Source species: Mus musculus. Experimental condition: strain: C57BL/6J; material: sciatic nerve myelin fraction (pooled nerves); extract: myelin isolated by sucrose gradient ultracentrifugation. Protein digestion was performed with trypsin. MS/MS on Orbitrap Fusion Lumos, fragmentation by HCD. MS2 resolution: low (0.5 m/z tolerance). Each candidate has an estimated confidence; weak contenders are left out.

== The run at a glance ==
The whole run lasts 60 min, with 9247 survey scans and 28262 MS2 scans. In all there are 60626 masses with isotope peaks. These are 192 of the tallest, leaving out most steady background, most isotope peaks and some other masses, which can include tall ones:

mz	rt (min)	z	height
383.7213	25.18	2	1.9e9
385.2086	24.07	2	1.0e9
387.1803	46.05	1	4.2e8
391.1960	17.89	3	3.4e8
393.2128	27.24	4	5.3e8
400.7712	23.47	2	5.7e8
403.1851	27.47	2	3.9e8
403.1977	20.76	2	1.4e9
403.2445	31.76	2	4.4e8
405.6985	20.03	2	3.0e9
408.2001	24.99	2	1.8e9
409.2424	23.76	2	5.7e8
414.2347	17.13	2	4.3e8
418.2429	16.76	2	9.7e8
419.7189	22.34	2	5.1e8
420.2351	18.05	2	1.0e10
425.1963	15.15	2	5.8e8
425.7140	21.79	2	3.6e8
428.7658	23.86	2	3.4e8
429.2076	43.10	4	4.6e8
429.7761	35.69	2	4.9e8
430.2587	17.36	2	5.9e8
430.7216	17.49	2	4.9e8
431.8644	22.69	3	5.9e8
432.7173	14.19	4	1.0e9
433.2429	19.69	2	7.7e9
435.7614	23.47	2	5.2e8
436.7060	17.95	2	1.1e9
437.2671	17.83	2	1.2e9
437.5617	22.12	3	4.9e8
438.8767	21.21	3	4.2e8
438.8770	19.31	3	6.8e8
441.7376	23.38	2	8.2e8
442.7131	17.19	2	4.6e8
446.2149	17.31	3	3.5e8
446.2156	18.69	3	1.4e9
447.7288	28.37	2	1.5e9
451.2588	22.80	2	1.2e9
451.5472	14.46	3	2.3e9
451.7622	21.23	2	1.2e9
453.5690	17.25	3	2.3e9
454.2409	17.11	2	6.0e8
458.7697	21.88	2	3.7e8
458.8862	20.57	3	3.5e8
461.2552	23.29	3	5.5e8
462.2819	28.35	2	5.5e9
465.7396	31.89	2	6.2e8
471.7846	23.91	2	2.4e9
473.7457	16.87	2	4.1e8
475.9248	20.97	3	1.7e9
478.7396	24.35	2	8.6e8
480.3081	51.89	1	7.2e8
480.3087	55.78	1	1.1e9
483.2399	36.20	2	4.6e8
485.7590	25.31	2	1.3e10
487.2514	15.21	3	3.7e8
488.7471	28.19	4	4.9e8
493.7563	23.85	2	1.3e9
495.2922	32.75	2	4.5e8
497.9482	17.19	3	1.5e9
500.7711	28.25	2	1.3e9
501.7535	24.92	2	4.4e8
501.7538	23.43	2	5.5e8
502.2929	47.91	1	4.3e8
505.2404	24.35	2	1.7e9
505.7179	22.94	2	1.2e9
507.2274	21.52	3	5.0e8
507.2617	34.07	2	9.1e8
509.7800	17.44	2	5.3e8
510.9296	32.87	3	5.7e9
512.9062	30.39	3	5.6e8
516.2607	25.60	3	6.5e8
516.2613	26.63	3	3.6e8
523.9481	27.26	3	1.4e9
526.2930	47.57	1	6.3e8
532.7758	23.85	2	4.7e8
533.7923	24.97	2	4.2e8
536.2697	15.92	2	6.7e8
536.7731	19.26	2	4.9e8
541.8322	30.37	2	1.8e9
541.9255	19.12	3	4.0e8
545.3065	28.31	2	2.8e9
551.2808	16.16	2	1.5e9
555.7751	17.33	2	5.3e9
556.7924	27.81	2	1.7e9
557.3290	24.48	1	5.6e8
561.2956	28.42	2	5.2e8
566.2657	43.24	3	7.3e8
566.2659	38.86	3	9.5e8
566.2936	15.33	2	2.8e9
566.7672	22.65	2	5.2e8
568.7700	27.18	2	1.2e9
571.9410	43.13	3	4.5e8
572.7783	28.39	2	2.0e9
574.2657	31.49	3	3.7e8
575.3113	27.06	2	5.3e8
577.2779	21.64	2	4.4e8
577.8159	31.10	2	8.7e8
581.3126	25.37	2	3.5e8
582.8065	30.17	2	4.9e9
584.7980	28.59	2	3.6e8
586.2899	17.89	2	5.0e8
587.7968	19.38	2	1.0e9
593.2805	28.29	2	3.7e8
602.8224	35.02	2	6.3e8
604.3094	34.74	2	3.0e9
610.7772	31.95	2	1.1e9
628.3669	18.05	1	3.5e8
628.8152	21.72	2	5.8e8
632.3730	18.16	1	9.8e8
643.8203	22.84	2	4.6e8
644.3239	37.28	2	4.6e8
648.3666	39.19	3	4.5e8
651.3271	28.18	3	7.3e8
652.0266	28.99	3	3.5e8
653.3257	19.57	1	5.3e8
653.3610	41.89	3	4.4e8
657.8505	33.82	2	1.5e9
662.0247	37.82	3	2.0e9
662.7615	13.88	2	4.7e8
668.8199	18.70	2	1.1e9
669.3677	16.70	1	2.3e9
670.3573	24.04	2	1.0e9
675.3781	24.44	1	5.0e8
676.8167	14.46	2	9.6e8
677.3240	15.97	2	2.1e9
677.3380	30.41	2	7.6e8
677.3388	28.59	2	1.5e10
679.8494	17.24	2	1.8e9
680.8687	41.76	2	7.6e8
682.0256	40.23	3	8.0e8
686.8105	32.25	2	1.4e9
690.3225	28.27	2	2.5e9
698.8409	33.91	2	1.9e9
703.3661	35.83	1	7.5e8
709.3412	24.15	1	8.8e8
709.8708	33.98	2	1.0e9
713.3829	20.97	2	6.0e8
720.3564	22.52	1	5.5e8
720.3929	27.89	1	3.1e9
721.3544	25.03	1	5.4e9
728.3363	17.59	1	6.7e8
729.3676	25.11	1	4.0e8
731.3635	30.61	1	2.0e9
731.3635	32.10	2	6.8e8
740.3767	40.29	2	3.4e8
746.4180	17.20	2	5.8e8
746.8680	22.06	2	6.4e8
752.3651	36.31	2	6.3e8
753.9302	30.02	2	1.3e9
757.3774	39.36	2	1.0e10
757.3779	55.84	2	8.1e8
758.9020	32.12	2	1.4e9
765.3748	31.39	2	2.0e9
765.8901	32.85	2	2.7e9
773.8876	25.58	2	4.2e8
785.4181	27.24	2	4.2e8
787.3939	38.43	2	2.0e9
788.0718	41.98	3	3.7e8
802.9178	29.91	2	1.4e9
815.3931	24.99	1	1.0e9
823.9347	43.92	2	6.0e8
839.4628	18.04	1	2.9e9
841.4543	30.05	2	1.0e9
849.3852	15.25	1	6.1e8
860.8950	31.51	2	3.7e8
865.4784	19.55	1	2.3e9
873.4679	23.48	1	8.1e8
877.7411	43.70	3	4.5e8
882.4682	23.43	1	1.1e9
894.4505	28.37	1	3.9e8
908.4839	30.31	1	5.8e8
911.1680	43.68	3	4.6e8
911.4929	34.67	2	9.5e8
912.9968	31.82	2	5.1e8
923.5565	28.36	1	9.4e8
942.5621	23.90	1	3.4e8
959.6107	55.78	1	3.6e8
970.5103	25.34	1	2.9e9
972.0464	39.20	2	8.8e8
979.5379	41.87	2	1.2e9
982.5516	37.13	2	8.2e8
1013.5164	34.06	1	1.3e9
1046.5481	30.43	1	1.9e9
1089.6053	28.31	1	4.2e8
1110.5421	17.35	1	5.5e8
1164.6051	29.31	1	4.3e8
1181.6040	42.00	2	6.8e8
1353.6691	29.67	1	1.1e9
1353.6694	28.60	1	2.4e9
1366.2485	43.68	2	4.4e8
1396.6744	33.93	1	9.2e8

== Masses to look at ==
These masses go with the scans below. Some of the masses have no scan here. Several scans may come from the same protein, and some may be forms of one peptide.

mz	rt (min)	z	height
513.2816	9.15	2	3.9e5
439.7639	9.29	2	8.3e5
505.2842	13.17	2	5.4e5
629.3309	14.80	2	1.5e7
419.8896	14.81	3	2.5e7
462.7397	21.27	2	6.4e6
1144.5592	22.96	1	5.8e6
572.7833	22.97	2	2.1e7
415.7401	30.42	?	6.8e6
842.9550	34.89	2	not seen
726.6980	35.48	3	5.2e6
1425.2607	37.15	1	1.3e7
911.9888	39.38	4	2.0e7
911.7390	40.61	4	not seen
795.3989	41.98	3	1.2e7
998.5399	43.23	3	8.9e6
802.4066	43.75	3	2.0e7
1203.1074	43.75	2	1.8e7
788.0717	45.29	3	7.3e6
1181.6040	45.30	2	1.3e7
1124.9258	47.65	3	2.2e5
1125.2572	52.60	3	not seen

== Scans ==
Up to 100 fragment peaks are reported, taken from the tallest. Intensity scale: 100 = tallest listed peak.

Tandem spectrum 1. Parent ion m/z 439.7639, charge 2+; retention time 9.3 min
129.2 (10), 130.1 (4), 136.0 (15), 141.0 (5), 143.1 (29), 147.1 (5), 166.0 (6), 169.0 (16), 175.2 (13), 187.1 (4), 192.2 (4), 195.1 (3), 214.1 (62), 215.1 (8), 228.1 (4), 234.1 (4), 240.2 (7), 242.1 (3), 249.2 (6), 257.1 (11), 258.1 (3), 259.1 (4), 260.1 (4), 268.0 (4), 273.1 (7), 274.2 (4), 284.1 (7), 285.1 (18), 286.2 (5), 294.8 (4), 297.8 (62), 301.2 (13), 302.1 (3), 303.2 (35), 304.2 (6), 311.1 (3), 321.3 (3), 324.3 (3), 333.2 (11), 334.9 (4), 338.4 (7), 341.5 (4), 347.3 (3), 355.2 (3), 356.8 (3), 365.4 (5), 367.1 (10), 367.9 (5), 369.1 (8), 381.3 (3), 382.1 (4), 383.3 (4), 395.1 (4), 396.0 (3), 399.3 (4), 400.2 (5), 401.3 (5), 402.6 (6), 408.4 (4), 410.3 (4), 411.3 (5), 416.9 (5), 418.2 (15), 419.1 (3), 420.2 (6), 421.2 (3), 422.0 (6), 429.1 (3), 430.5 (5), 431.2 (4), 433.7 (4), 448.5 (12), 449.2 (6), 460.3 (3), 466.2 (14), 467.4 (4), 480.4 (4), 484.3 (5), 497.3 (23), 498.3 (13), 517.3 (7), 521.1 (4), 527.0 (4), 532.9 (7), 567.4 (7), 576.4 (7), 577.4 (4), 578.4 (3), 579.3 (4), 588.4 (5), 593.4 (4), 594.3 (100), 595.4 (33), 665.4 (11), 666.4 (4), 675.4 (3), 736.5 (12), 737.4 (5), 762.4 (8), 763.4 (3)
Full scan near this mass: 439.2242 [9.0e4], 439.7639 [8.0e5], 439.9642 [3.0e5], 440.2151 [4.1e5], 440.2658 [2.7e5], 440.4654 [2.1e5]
Peptide matches:
  AAAAPPPRK - near certain, 99%
Protein: Periaxin (Prx, O55103)
Fragment annotation:
- 147.1: y1
- 303.2: y2
- 400.2: y3
- 497.3: y4
- 594.3: y5
- 297.8: y5 2+
- 665.4: y6
- 333.2: y6 2+
- 736.5: y7
- 143.1: b2
- 214.1: b3
- 285.1: b4
- 129.2: y1-H2O
- 257.1: a4
- 595.4: y5 13C
- 666.4: y6 13C
- 737.4: y7 13C

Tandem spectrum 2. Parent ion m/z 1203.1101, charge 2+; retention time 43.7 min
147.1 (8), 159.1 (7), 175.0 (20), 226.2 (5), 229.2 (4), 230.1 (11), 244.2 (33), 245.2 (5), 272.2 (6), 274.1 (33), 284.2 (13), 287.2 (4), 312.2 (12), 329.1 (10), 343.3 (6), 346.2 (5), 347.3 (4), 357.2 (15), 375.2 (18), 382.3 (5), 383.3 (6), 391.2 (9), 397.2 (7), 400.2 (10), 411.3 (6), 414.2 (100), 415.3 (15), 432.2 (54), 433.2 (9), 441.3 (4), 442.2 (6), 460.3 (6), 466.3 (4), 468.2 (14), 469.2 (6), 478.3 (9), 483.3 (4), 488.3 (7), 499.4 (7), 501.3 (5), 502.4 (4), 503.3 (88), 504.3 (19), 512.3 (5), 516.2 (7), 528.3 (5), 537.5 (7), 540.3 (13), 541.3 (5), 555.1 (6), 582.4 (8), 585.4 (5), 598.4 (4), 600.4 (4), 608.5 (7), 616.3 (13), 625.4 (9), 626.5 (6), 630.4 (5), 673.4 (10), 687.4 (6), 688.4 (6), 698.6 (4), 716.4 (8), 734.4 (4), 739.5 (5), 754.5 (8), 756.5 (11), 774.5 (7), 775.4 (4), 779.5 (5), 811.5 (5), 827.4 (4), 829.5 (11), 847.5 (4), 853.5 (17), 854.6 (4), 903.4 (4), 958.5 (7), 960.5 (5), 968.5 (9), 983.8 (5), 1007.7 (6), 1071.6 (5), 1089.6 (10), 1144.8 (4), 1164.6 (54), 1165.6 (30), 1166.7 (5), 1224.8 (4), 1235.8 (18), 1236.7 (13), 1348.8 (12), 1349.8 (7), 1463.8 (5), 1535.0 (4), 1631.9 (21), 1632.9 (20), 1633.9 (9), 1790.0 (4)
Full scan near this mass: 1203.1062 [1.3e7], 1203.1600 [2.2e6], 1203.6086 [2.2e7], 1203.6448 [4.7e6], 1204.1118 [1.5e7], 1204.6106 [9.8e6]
Peptide matches:
  (carb)-MVTGALGTPADLAPVDVEFSFPK - very likely, 90%
Protein: Periaxin (Prx, O55103)
Fragment annotation:
- 244.2: y2
- 391.2: y3
- 478.3: y4
- 625.4: y5
- 754.5: y6
- 968.5: y8
- 1164.6: y10
- 1235.8: y11
- 1348.8: y12
- 1463.8: y13
- 1631.9: y15
- 1790.0: y17
- 175.0: b1
- 274.1: b2
- 375.2: b3
- 432.2: b4
- 503.3: b5
- 616.3: b6
- 673.4: b7
- 774.5: b8
- 226.2: y2-H2O
- 460.3: y4-H2O
- 357.2: b3-H2O
- 414.2: b4-H2O
- 598.4: b6-H2O
- 756.5: b8-H2O
- 147.1: y1 or a1
- 853.5: y7 or b9-H2O
- 415.3: b4-H2O 13C
- 433.2: b4 13C
- 504.3: b5 13C
- 775.4: b8 13C
- 1165.6: y10 13C
- 1236.7: y11 13C
- 1349.8: y12 13C
- 1632.9: y15 13C

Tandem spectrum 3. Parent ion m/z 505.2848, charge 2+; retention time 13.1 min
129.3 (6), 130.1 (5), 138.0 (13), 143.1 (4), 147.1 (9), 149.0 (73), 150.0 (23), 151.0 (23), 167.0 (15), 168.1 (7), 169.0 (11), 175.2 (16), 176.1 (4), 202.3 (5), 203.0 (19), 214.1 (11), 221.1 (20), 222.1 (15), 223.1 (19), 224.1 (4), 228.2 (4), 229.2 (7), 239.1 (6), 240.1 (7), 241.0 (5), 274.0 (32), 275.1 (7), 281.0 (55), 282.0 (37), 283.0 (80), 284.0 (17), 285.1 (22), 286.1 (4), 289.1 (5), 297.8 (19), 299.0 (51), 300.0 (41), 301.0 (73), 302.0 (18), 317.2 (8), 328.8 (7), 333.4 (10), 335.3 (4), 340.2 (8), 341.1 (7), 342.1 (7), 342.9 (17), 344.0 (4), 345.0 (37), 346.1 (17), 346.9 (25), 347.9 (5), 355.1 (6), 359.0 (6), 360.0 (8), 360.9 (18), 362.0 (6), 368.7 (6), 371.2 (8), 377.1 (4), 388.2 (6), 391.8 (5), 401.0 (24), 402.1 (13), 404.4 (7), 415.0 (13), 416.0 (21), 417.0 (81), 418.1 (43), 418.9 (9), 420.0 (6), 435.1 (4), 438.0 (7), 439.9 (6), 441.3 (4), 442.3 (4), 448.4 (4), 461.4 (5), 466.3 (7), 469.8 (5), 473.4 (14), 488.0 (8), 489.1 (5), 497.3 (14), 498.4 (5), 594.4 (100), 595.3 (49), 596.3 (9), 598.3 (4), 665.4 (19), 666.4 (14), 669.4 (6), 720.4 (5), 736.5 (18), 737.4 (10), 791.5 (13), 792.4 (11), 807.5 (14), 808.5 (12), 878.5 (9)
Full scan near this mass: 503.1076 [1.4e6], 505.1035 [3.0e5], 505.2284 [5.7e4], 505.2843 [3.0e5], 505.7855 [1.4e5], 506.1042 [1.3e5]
Relative to scan 1, this peptide measures about 131.04 Da heavier. Shared peaks include that scan's y1, y4, y5, y5 2+, y6, y6 2+ and y7. Shifted by that mass: scan 1's b2 to 274.0 (b3 here), b3 to 345.0 (b4 here), b4 to 416.0 (b5 here).
Peptide matches:
  MAAAAPPPRK - near certain, 99%
Protein: Periaxin (Prx, O55103)
Fragment annotation:
- 147.1: y1
- 497.3: y4
- 594.4: y5
- 297.8: y5 2+
- 665.4: y6
- 333.4: y6 2+
- 736.5: y7
- 807.5: y8
- 878.5: y9
- 203.0: b2
- 274.0: b3
- 345.0: b4
- 416.0: b5
- 285.1: y2-H2O
- 175.2: a2
- 317.2: a4
- 498.4: y4 13C
- 595.3: y5 13C
- 737.4: y7 13C

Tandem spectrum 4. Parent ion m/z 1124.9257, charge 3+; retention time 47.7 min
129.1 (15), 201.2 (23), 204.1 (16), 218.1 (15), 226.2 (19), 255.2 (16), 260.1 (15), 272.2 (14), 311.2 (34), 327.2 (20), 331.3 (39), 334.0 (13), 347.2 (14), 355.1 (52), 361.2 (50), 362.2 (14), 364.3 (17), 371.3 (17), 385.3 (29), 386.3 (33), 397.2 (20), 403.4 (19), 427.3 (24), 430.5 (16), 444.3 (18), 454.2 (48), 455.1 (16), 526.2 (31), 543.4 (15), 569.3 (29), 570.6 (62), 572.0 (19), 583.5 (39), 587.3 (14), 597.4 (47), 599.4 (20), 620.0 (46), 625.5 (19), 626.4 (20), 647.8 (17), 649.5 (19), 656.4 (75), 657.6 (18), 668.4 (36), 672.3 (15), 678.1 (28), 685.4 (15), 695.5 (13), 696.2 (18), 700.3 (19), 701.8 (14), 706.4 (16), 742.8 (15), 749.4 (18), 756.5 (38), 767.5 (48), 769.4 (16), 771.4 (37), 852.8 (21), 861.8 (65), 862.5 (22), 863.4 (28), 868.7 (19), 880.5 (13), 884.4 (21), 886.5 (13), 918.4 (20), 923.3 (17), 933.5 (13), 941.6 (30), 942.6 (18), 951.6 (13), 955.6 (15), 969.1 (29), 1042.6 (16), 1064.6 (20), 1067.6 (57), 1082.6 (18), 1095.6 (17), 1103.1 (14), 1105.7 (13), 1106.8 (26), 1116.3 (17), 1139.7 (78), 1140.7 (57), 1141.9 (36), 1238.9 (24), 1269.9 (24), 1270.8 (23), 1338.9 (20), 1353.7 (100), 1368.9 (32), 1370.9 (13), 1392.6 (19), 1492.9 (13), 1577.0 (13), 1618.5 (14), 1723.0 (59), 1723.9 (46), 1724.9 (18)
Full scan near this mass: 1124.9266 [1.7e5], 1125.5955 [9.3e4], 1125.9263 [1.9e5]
Peptide matches:
  VPTLDVAAPSMGVDLALPGAEVEAQGEVPEVALK - near certain, 99%
Protein: Periaxin (Prx, O55103)
Fragment annotation:
- 331.3: y3
- 430.5: y4
- 656.4: y6
- 941.6: y9
- 1140.7: y11
- 1269.9: y12
- 1368.9: y13
- 1723.0: y17
- 861.8: y17 2+
- 526.2: b5
- 625.5: b6
- 767.5: b8
- 951.6: b10
- 1082.6: b11
- 1139.7: b12
- 1238.9: b13
- 620.0: b13 2+
- 1353.7: b14
- 933.5: b10-H2O
- 1064.6: b11-H2O
- 597.4: a6
- 749.4: b8-H2O or y14 2+
- 657.6: y6 13C
- 942.6: y9 13C
- 1141.9: y11 13C
- 1270.8: y12 13C
- 1723.9: y17 13C

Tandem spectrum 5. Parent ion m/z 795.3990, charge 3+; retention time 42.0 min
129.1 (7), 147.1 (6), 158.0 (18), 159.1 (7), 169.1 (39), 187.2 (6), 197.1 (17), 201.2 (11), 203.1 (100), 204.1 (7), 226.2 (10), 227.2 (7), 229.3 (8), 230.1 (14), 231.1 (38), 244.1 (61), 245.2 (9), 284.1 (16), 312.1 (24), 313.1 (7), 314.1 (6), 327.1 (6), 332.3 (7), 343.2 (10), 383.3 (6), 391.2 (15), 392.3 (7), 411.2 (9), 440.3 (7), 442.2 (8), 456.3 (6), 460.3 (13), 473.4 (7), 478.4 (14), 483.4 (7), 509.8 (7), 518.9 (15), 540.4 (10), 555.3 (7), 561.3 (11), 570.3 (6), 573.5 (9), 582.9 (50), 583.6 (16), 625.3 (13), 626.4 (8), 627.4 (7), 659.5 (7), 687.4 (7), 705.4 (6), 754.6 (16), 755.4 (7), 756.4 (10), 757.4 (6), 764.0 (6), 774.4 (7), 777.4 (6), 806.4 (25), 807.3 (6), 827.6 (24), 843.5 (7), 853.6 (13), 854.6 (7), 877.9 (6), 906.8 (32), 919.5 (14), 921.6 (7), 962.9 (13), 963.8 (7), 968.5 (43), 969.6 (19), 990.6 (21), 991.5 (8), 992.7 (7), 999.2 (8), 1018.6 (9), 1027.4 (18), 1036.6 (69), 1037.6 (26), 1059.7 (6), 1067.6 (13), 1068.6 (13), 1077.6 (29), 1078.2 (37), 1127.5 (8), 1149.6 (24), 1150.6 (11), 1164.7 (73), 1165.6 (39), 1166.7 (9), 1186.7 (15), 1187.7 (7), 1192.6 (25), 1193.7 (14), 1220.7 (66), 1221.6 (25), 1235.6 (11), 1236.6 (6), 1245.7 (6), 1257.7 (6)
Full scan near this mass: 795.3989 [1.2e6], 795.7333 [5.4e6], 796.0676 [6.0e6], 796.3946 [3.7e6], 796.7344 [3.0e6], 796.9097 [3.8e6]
Compared with scan 2, the neutral mass is about 21.03 Da lighter. Shared peaks include that scan's y2, y3, y4, y5, y6, y8, y10 and y11.
Peptide matches:
  MVTGALGTPADLAPVDVEFSFPK and a sodium ion in place of a proton (+21.982 Da), position not fixed by the fragments - very likely, 90%
Protein: Periaxin (Prx, O55103)
Fragment annotation:
- 147.1: y1
- 244.1: y2
- 391.2: y3
- 478.4: y4
- 625.3: y5
- 754.6: y6
- 853.6: y7
- 968.5: y8
- 1067.6: y9
- 1164.7: y10
- 582.9: y10 2+
- 1235.6: y11
- 827.6: y15 2+
- 877.9: y16 2+
- 906.8: y17 2+
- 962.9: y18 2+
- 1027.4: y20 2+
- 1077.6: y21 2+
- 231.1: b2
- 332.3: b3
- 573.5: b6
- 1036.6: b11
- 518.9: b11 2+
- 1149.6: b12
- 1220.7: b13
- 659.5: b14 2+
- 129.1: y1-H2O
- 226.2: y2-H2O
- 442.2: b5-H2O
- 555.3: b6-H2O
- 203.1: a2
- 460.3: b5 or y4-H2O
- 755.4: y6 13C
- 854.6: y7 13C
- 969.6: y8 13C
- 1037.6: b11 13C
- 1150.6: b12 13C
- 1165.6: y10 13C
- 1221.6: b13 13C
- 1236.6: y11 13C

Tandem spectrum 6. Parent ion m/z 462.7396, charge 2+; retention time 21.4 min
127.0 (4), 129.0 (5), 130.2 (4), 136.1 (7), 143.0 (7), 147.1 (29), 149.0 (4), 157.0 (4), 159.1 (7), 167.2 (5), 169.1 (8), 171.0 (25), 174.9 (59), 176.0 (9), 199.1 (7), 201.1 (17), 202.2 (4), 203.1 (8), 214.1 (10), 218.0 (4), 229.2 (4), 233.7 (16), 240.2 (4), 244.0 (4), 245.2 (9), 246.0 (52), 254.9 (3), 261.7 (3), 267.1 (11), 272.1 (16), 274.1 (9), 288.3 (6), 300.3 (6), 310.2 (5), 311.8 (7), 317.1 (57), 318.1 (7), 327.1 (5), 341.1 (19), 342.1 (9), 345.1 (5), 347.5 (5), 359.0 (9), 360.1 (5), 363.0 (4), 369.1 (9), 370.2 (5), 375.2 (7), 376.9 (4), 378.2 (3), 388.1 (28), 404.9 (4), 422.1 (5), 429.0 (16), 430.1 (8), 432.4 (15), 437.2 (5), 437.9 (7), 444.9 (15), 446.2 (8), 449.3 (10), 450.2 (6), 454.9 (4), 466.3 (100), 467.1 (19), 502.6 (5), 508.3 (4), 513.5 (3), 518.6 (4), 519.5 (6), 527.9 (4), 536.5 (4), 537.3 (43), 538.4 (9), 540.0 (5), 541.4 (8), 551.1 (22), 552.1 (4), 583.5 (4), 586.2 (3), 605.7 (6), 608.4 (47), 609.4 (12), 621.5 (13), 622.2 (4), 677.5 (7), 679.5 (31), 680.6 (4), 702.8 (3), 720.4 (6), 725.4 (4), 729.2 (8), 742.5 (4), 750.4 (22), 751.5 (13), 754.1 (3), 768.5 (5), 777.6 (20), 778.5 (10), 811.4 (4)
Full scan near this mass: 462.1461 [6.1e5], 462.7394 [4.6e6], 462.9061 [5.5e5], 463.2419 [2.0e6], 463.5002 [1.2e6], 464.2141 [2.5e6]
Peptide matches:
  (carb)-MAAAAPPPR - very likely, 90%
Protein: Periaxin (Prx, O55103)
Fragment annotation:
- 272.1: y2
- 369.1: y3
- 466.3: y4
- 233.7: y4 2+
- 537.3: y5
- 608.4: y6
- 679.5: y7
- 750.4: y8
- 174.9: b1
- 246.0: b2
- 317.1: b3
- 388.1: b4
- 147.1: a1
- 218.0: a2
- 467.1: y4 13C
- 538.4: y5 13C
- 609.4: y6 13C
- 680.6: y7 13C
- 751.5: y8 13C

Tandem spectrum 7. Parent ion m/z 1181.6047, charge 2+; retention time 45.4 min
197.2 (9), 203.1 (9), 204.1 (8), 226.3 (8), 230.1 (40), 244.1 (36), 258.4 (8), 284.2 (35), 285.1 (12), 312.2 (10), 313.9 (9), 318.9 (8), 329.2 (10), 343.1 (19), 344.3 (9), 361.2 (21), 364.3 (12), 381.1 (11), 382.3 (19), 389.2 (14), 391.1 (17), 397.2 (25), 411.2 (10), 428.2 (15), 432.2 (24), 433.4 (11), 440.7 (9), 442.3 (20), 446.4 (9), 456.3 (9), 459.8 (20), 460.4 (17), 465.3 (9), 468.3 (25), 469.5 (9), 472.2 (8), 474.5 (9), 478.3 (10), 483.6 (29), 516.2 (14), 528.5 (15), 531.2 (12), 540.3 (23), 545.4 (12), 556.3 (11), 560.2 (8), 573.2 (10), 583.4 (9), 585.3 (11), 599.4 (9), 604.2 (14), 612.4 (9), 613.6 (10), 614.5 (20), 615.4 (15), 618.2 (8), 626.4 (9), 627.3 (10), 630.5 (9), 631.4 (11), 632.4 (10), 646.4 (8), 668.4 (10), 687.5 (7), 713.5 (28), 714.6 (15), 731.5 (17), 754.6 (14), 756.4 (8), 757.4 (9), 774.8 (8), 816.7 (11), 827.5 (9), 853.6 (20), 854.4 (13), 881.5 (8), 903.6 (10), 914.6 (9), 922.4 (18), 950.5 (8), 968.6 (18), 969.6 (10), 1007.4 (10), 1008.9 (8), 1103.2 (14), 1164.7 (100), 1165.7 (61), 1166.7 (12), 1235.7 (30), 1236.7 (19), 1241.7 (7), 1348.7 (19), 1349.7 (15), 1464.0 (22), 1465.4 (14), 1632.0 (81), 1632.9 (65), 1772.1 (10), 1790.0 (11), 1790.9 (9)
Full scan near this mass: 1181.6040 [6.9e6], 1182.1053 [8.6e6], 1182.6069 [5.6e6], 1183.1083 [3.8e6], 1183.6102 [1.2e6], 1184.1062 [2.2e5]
Relative to scan 5, the neutral mass is about 21.98 Da lighter. Shared peaks include that scan's y2, y3, y4, y6, y7, y8, y10 and y11. Shifted by that mass, divided by the ion's charge: scan 5's y15 2+ to 816.7.
Peptide matches:
  MVTGALGTPADLAPVDVEFSFPK - near certain, 99%
Protein: Periaxin (Prx, O55103)
Fragment annotation:
- 244.1: y2
- 391.1: y3
- 478.3: y4
- 754.6: y6
- 853.6: y7
- 968.6: y8
- 1164.7: y10
- 1235.7: y11
- 1348.7: y12
- 1632.0: y15
- 816.7: y15 2+
- 1790.0: y17
- 389.2: b4
- 460.4: b5
- 630.5: b7
- 731.5: b8
- 226.3: y2-H2O
- 950.5: y8-H2O
- 442.3: b5-H2O
- 612.4: b7-H2O
- 713.5: b8-H2O
- 881.5: b10-H2O
- 203.1: a2
- 361.2: a4
- 432.2: a5
- 545.4: a6
- 714.6: b8-H2O 13C
- 854.4: y7 13C
- 969.6: y8 13C
- 1165.7: y10 13C
- 1236.7: y11 13C
- 1349.7: y12 13C
- 1632.9: y15 13C
- 1790.9: y17 13C

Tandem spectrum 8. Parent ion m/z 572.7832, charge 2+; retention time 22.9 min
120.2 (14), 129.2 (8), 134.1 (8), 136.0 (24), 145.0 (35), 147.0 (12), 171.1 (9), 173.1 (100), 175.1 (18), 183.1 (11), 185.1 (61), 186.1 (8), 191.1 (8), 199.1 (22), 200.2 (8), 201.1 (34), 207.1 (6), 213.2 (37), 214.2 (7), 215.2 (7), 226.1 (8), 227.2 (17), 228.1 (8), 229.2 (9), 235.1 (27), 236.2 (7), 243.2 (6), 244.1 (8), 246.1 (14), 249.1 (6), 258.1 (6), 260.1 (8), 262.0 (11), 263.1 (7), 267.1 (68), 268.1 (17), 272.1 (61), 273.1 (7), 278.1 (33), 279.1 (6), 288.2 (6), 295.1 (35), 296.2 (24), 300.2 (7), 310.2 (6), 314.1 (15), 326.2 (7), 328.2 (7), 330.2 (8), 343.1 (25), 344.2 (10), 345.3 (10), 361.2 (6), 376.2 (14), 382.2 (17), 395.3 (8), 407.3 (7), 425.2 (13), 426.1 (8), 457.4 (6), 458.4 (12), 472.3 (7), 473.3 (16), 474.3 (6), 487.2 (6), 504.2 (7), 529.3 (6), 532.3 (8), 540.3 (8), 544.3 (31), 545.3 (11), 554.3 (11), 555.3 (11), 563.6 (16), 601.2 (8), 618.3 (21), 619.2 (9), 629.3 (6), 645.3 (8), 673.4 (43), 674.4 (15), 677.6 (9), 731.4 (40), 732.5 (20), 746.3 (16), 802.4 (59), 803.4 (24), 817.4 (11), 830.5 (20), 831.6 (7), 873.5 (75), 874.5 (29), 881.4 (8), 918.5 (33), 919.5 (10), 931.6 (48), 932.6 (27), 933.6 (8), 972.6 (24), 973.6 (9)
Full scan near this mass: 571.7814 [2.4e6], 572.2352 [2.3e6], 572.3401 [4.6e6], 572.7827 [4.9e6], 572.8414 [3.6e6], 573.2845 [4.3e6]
Peptide matches:
  (carb)-EVAEEAQVAR - very likely, 90%
Protein: Periaxin (Prx, O55103)
Fragment annotation:
- 175.1: y1
- 246.1: y2
- 345.3: y3
- 473.3: y4
- 544.3: y5
- 673.4: y6
- 802.4: y7
- 873.5: y8
- 972.6: y9
- 173.1: b1
- 272.1: b2
- 343.1: b3
- 472.3: b4
- 601.2: b5
- 229.2: y2-NH3
- 881.4: b8-H2O
- 145.0: a1
- 244.1: a2
- 474.3: y4 13C
- 545.3: y5 13C
- 674.4: y6 13C
- 803.4: y7 13C
- 874.5: y8 13C
- 973.6: y9 13C

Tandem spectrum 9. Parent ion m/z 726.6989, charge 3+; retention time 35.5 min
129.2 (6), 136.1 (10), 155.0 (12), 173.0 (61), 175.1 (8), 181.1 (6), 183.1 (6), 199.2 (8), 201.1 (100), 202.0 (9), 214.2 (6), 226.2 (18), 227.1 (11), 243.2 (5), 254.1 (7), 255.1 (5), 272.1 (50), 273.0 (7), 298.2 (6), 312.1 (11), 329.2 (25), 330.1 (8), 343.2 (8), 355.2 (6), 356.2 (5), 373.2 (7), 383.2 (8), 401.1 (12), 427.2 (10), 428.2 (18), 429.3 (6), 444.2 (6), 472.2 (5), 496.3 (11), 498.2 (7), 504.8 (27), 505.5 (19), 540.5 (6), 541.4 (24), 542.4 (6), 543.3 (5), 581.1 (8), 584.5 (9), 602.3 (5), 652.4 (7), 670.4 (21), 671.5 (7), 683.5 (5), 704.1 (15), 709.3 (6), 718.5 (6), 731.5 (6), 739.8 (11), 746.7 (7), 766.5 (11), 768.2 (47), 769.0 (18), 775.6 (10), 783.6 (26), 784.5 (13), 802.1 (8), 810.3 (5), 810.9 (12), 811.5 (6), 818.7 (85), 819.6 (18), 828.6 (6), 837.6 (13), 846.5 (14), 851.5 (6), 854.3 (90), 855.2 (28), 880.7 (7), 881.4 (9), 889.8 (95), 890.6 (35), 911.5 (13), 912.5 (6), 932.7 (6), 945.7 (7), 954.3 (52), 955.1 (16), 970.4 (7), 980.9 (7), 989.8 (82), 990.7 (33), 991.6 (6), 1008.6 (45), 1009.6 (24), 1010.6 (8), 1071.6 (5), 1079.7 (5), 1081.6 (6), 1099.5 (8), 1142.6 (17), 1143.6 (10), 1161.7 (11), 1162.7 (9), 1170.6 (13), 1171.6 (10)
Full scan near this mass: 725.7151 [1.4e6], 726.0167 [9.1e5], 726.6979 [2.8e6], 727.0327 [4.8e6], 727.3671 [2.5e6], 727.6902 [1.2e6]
Peptide matches: none found

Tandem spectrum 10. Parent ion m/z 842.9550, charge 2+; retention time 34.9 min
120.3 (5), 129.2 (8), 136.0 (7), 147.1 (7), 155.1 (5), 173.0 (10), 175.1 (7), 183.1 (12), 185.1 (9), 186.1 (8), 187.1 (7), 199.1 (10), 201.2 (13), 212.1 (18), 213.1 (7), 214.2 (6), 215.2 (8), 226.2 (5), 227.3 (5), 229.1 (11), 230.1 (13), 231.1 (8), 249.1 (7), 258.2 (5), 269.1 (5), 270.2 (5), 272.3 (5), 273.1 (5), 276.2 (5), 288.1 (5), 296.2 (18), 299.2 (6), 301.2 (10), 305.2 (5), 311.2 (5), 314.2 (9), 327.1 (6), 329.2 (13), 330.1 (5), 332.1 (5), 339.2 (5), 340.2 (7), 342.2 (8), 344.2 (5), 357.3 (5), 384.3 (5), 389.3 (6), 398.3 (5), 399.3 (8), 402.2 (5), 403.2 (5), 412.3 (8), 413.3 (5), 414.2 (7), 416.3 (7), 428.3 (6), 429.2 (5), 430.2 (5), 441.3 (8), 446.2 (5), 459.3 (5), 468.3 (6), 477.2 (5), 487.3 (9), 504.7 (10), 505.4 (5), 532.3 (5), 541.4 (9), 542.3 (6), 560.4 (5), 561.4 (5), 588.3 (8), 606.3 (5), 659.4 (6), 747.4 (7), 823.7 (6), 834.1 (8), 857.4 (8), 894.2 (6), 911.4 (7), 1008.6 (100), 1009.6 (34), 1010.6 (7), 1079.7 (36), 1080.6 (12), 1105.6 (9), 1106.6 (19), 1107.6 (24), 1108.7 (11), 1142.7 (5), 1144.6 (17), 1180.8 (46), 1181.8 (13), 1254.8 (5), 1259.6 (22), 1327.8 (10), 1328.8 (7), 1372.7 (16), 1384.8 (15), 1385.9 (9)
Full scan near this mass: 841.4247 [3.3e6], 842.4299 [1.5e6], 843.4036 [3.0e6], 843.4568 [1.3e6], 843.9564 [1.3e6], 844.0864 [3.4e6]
Peptide matches:
  ATGAGFTAPQIELVGPR - toss-up, 50%
  ATGAGFTAPQLELVGPR - toss-up, 50%
These differ only by I and L, which have the same mass.
Protein: Periaxin (Prx, O55103)
Fragment annotation (first sequence):
- 175.1: y1
- 272.3: y2
- 329.2: y3
- 428.3: y4
- 541.4: y5
- 1008.6: y9
- 1079.7: y10
- 1180.8: y11
- 1327.8: y12
- 1384.8: y13
- 173.0: b2
- 230.1: b3
- 301.2: b4
- 606.3: b7
- 1144.6: b12
- 311.2: y3-H2O
- 155.1: b2-H2O
- 212.1: b3-H2O
- 340.2: b5-H2O
- 487.3: b6-H2O
- 588.3: b7-H2O
- 659.4: b8-H2O
- 477.2: a6
- 834.1: precursor-H2O 2+
- 120.3: imm F
- 1009.6: y9 13C
- 1080.6: y10 13C
- 1181.8: y11 13C
- 1385.9: y13 13C

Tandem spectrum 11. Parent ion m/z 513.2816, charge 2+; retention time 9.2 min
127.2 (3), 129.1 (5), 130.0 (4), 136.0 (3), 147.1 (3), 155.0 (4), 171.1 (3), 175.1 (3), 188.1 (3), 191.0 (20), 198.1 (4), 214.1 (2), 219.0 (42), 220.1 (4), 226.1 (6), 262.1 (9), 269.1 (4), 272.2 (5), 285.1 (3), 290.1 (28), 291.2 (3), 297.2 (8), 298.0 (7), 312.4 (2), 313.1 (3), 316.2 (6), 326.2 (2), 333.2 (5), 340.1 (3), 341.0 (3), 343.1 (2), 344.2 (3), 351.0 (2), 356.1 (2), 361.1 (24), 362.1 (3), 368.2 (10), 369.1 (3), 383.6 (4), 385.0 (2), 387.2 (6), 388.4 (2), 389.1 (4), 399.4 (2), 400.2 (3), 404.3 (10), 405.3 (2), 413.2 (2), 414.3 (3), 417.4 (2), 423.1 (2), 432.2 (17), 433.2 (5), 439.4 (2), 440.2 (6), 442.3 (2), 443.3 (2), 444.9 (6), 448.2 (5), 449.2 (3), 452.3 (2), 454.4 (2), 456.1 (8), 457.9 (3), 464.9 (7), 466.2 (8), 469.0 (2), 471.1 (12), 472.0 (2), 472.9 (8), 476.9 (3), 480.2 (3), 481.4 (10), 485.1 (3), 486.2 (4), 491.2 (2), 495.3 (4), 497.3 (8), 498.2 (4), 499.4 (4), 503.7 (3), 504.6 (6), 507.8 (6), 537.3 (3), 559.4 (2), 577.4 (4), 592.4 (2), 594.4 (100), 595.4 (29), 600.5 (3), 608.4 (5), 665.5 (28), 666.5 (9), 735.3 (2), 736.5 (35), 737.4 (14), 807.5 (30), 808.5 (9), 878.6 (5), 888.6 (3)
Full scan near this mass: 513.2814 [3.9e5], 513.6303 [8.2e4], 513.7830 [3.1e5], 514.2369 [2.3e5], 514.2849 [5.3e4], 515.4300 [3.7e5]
Relative to scan 3, the neutral mass is about 15.99 Da heavier. The peaks in common include that scan's y1, y4, y5, y6, y7, y8 and y9. Shifted by that mass: that scan's b2 to 219.0, b3 to 290.1, b4 to 361.1, b5 to 432.2.
Peptide matches:
  M(ox)AAAAPPPRK - near certain, 99%
Protein: Periaxin (Prx, O55103)
Fragment annotation:
- 147.1: y1
- 400.2: y3
- 497.3: y4
- 594.4: y5
- 665.5: y6
- 736.5: y7
- 807.5: y8
- 878.6: y9
- 219.0: b2
- 290.1: b3
- 361.1: b4
- 432.2: b5
- 129.1: y1-H2O
- 577.4: y5-NH3
- 272.2: b3-H2O
- 343.1: b4-H2O
- 608.4: b7-H2O
- 191.0: a2
- 262.1: a3
- 404.3: y8 2+ or a5
- 362.1: b4 13C
- 433.2: b5 13C
- 595.4: y5 13C
- 666.5: y6 13C
- 737.4: y7 13C
- 808.5: y8 13C

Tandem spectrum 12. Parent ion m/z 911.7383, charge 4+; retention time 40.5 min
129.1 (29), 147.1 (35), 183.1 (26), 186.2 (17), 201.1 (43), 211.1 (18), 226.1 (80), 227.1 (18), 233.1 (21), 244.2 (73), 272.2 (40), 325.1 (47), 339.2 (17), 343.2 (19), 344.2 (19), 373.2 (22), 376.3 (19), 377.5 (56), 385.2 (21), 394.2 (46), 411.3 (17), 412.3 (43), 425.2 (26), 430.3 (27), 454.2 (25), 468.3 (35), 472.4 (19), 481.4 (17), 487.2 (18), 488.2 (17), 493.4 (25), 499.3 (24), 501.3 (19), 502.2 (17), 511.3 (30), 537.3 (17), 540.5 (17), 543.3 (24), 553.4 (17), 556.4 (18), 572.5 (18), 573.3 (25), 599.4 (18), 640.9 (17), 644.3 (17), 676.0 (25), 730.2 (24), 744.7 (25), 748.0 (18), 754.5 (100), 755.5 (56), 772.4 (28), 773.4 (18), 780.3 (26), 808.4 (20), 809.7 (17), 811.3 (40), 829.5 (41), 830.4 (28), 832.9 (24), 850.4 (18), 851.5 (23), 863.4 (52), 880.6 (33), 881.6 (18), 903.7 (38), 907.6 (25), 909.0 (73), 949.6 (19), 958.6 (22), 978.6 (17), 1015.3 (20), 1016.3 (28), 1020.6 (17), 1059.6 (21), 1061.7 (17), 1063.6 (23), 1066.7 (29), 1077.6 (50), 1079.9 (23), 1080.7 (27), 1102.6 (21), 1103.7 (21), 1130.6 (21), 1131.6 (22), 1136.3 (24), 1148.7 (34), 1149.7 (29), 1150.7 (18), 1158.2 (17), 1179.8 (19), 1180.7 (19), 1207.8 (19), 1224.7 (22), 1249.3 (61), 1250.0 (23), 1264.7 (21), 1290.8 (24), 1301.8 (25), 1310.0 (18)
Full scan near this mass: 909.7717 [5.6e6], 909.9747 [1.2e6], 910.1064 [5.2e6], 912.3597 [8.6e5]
Peptide matches:
  AEAEAATGAGFTAPQIELVGPRLPSAEVGVPQVSVPK - toss-up, 50%
  AEAEAATGAGFTAPQLELVGPRLPSAEVGVPQVSVPK - toss-up, 50%
These differ only by I and L, which have the same mass.
Protein: Periaxin (Prx, O55103)
Fragment annotation (first sequence):
- 147.1: y1
- 244.2: y2
- 343.2: y3
- 430.3: y4
- 754.5: y7
- 880.6: y17 2+
- 909.0: y18 2+
- 1015.3: y20 2+
- 1079.9: y21 2+
- 1136.3: y22 2+
- 201.1: b2
- 272.2: b3
- 543.3: b6
- 644.3: b7
- 772.4: b9
- 829.5: b10
- 1077.6: b12
- 226.1: y2-H2O
- 412.3: y4-H2O
- 183.1: b2-H2O
- 1059.6: b12-H2O
- 1130.6: b13-H2O
- 373.2: a4
- 1148.7: b13 or y35 3+
- 907.6: precursor-H2O 4+
- 755.5: y7 13C
- 773.4: b9 13C
- 830.4: b10 13C

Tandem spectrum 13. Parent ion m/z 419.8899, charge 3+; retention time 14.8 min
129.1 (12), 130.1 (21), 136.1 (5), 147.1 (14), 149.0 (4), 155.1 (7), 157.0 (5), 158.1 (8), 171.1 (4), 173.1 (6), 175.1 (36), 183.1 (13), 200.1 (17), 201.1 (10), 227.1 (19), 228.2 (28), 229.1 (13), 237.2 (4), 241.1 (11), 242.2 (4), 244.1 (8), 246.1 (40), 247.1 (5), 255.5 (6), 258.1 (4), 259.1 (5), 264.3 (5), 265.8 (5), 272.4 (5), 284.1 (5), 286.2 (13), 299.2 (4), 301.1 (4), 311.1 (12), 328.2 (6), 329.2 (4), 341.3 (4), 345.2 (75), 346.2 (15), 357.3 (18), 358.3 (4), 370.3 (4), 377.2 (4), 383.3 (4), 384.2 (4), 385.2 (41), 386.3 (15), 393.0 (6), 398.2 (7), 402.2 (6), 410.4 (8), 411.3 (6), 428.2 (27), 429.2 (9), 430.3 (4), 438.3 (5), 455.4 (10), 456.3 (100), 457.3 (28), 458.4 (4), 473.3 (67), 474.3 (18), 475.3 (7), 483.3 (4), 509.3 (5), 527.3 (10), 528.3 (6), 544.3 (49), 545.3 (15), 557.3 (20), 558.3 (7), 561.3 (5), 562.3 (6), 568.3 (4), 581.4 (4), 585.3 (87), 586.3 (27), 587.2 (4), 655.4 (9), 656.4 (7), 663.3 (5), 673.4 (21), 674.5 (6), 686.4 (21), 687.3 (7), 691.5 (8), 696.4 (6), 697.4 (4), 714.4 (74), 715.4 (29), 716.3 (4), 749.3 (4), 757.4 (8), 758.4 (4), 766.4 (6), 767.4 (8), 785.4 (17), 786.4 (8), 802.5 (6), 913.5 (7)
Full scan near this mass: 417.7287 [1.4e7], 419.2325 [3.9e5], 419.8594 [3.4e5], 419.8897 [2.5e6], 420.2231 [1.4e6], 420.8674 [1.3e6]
Relative to scan 8, the neutral mass is about 113.10 Da heavier. Recurring here: that scan's y1, y2, y3, y4, y5, y6 and y7. Shifted by that mass: that scan's b1 to 286.2 (b2 here), b2 to 385.2 (b3 here), b3 to 456.3 (b4 here), b4 to 585.3 (b5 here), b5 to 714.4 (b6 here).
Peptide matches:
  REVAEEAQVAR - near certain, 99%
Protein: Periaxin (Prx, O55103)
Fragment annotation:
- 175.1: y1
- 246.1: y2
- 345.2: y3
- 473.3: y4
- 544.3: y5
- 673.4: y6
- 802.5: y7
- 286.2: b2
- 385.2: b3
- 456.3: b4
- 585.3: b5
- 714.4: b6
- 785.4: b7
- 913.5: b8
- 158.1: y1-NH3
- 527.3: y5-NH3
- 655.4: y6-H2O
- 438.3: b4-H2O
- 696.4: b6-H2O
- 767.4: b7-H2O
- 129.1: a1
- 357.3: a3
- 428.2: a4 or y8-H2O 2+
- 386.3: b3 13C
- 474.3: y4 13C
- 545.3: y5 13C
- 586.3: b5 13C
- 674.5: y6 13C
- 715.4: b6 13C
- 786.4: b7 13C

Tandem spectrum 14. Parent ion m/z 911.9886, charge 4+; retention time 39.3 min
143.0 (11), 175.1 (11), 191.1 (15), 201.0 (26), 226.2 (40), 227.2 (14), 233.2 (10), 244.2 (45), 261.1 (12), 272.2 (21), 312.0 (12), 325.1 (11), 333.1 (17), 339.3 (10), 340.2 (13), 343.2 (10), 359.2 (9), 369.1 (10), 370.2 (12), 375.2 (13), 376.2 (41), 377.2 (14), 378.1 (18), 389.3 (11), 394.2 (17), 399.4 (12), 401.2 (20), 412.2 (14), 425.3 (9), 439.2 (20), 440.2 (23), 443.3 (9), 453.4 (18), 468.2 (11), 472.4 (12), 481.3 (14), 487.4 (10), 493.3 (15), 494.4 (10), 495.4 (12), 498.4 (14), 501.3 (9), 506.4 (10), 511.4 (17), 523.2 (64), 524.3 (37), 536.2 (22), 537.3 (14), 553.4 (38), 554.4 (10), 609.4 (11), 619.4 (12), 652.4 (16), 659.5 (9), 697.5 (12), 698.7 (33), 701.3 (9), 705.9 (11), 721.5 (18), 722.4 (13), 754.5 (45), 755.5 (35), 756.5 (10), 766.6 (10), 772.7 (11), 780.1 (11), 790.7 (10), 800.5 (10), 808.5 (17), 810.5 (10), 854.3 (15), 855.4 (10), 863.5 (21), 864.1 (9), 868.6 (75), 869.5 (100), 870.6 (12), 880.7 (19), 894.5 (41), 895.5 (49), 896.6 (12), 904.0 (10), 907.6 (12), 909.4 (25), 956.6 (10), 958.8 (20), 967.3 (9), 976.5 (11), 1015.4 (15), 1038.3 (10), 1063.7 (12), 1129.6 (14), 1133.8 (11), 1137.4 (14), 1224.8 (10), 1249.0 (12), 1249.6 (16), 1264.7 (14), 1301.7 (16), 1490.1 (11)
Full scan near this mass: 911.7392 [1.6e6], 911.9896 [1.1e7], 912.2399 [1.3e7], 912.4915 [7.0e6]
Peptide matches:
  AEAEAATGAGFTAPQIELVGPRLPSAEVGVPQVSVPK via the M+1 peak - very likely, 85%
  anything else - long shot, 15%
Protein: Periaxin (Prx, O55103)
Fragment annotation:
- 244.2: y2
- 343.2: y3
- 754.5: y7
- 697.5: y14 2+
- 880.7: y17 2+
- 909.4: y18 2+
- 958.8: y19 2+
- 1015.4: y20 2+
- 1249.0: y24 2+
- 201.0: b2
- 272.2: b3
- 401.2: b4
- 701.3: b8
- 976.5: b11
- 226.2: y2-H2O
- 907.6: precursor-H2O 4+

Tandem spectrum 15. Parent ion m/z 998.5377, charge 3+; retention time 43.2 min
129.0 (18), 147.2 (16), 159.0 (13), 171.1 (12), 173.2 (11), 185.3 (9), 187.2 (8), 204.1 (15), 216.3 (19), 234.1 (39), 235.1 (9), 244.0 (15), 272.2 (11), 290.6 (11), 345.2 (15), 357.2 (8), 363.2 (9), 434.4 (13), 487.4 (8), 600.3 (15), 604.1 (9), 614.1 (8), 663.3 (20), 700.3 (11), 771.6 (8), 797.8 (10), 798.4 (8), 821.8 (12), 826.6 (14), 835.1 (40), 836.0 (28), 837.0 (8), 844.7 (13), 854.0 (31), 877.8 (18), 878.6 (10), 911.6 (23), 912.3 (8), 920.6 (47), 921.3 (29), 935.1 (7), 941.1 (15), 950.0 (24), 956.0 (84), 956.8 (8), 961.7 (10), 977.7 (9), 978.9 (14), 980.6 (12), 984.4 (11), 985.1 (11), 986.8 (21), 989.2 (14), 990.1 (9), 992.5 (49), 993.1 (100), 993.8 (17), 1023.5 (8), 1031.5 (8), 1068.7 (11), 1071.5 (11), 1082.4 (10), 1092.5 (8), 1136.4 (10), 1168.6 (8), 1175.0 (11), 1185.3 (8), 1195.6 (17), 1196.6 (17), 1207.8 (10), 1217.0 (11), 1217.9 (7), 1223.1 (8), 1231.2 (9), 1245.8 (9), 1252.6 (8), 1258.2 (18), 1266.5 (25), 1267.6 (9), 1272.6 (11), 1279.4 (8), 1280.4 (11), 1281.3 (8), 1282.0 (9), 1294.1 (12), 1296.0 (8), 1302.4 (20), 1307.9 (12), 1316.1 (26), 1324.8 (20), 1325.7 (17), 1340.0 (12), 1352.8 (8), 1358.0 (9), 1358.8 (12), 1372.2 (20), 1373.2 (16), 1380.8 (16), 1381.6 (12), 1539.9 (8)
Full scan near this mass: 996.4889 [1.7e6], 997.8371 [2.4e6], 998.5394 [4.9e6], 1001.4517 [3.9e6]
Peptide matches:
  GPRLRMPTFGLSLLEPR(cit)PSGPEAVAESK - very likely, 85%
  anything else - long shot, 15%
Protein: Periaxin (Prx, O55103)
Fragment annotation:
- 147.2: y1
- 234.1: y2
- 363.2: y3
- 434.4: y4
- 1071.5: y11
- 663.3: y13 2+
- 941.1: y18 2+
- 1207.8: y23 2+
- 614.1: b11 2+
- 1539.9: b14
- 835.1: b15 2+
- 1195.6: b22 2+
- 1231.2: b23 2+
- 854.0: b24 3+
- 1316.1: b25 2+
- 1380.8: b26 2+
- 129.0: y1-H2O
- 345.2: y3-H2O
- 992.5: precursor-H2O 3+

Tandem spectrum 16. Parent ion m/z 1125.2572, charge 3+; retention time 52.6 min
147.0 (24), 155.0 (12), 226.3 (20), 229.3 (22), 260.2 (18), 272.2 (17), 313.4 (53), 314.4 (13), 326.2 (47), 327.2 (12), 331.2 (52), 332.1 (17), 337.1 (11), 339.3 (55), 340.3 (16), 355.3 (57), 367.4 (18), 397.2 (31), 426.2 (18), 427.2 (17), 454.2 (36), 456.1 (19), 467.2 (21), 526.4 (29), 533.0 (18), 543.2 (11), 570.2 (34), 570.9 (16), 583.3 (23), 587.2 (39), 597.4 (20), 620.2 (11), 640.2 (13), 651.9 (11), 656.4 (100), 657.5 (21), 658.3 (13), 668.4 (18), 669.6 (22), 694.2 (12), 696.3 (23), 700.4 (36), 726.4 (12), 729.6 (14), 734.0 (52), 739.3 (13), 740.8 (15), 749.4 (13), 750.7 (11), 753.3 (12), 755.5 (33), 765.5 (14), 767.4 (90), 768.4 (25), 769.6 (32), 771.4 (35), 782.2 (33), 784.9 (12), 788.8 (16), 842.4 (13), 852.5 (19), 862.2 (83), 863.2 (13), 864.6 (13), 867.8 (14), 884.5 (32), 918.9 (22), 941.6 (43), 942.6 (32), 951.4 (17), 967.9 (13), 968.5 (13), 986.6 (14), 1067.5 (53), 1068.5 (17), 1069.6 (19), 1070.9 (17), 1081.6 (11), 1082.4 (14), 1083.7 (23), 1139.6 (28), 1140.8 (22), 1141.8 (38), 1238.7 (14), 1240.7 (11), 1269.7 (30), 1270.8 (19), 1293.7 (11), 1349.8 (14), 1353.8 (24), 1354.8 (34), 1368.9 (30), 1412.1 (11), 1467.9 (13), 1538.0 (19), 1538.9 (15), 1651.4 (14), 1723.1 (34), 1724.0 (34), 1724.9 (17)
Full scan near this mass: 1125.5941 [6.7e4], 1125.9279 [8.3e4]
Peptide matches:
  VPTLDVAAPSMGVDLALPGAEVEAQGEVPEVALK via the M+1 peak - very likely, 90%
Protein: Periaxin (Prx, O55103)
Fragment annotation:
- 147.0: y1
- 260.2: y2
- 331.2: y3
- 656.4: y6
- 755.5: y7
- 884.5: y8
- 941.6: y9
- 1069.6: y10
- 1269.7: y12
- 1368.9: y13
- 784.9: y15 2+
- 862.2: y17 2+
- 526.4: b5
- 696.3: b7
- 767.4: b8
- 864.6: b9
- 951.4: b10
- 1139.6: b12
- 1238.7: b13
- 1353.8: b14
- 769.6: b16 2+
- 597.4: a6
- 668.4: a7
- 313.4: b6 2+ or y3-H2O
- 749.4: b8-H2O or y14 2+
- 657.5: y6 13C
- 768.4: b8 13C
- 942.6: y9 13C
- 1270.8: y12 13C

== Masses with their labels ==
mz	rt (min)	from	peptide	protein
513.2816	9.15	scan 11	M(ox)AAAAPPPRK	Prx
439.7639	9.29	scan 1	AAAAPPPRK	Prx
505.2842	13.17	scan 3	MAAAAPPPRK	Prx
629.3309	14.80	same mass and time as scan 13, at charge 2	REVAEEAQVAR	Prx
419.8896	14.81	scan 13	REVAEEAQVAR	Prx
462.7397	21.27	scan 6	(carb)-MAAAAPPPR	Prx
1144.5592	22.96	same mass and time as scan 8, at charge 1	(carb)-EVAEEAQVAR	Prx
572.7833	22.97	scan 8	(carb)-EVAEEAQVAR	Prx
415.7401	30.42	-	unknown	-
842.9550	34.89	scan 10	ATGAGFTAPQIELVGPR (I or L uncertain)	Prx
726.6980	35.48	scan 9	unknown	-
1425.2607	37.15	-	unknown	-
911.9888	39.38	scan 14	AEAEAATGAGFTAPQIELVGPRLPSAEVGVPQVSVPK via the M+1 peak	Prx
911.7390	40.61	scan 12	AEAEAATGAGFTAPQIELVGPRLPSAEVGVPQVSVPK (I or L uncertain)	Prx
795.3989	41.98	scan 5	MVTGALGTPADLAPVDVEFSFPK plus a sodium ion in place of a proton (+21.982 Da), site not determined	Prx
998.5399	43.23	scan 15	GPRLRMPTFGLSLLEPR(cit)PSGPEAVAESK	Prx
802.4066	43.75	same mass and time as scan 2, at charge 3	(carb)-MVTGALGTPADLAPVDVEFSFPK	Prx
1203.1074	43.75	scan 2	(carb)-MVTGALGTPADLAPVDVEFSFPK	Prx
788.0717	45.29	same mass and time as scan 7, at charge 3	MVTGALGTPADLAPVDVEFSFPK	Prx
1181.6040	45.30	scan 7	MVTGALGTPADLAPVDVEFSFPK	Prx
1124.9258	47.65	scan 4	VPTLDVAAPSMGVDLALPGAEVEAQGEVPEVALK	Prx
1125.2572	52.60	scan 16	VPTLDVAAPSMGVDLALPGAEVEAQGEVPEVALK via the M+1 peak	Prx

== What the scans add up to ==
- Scans 1, 2, 3, 4, 5, 6, 7, 8, 10, 11, 12, 13, 14, 15 and 16: 10 peptides of Periaxin (Prx, O55103). These scans cover residues 140-162, 196-216, 219-255, 323-356 and 388-415 of its 1391 residues.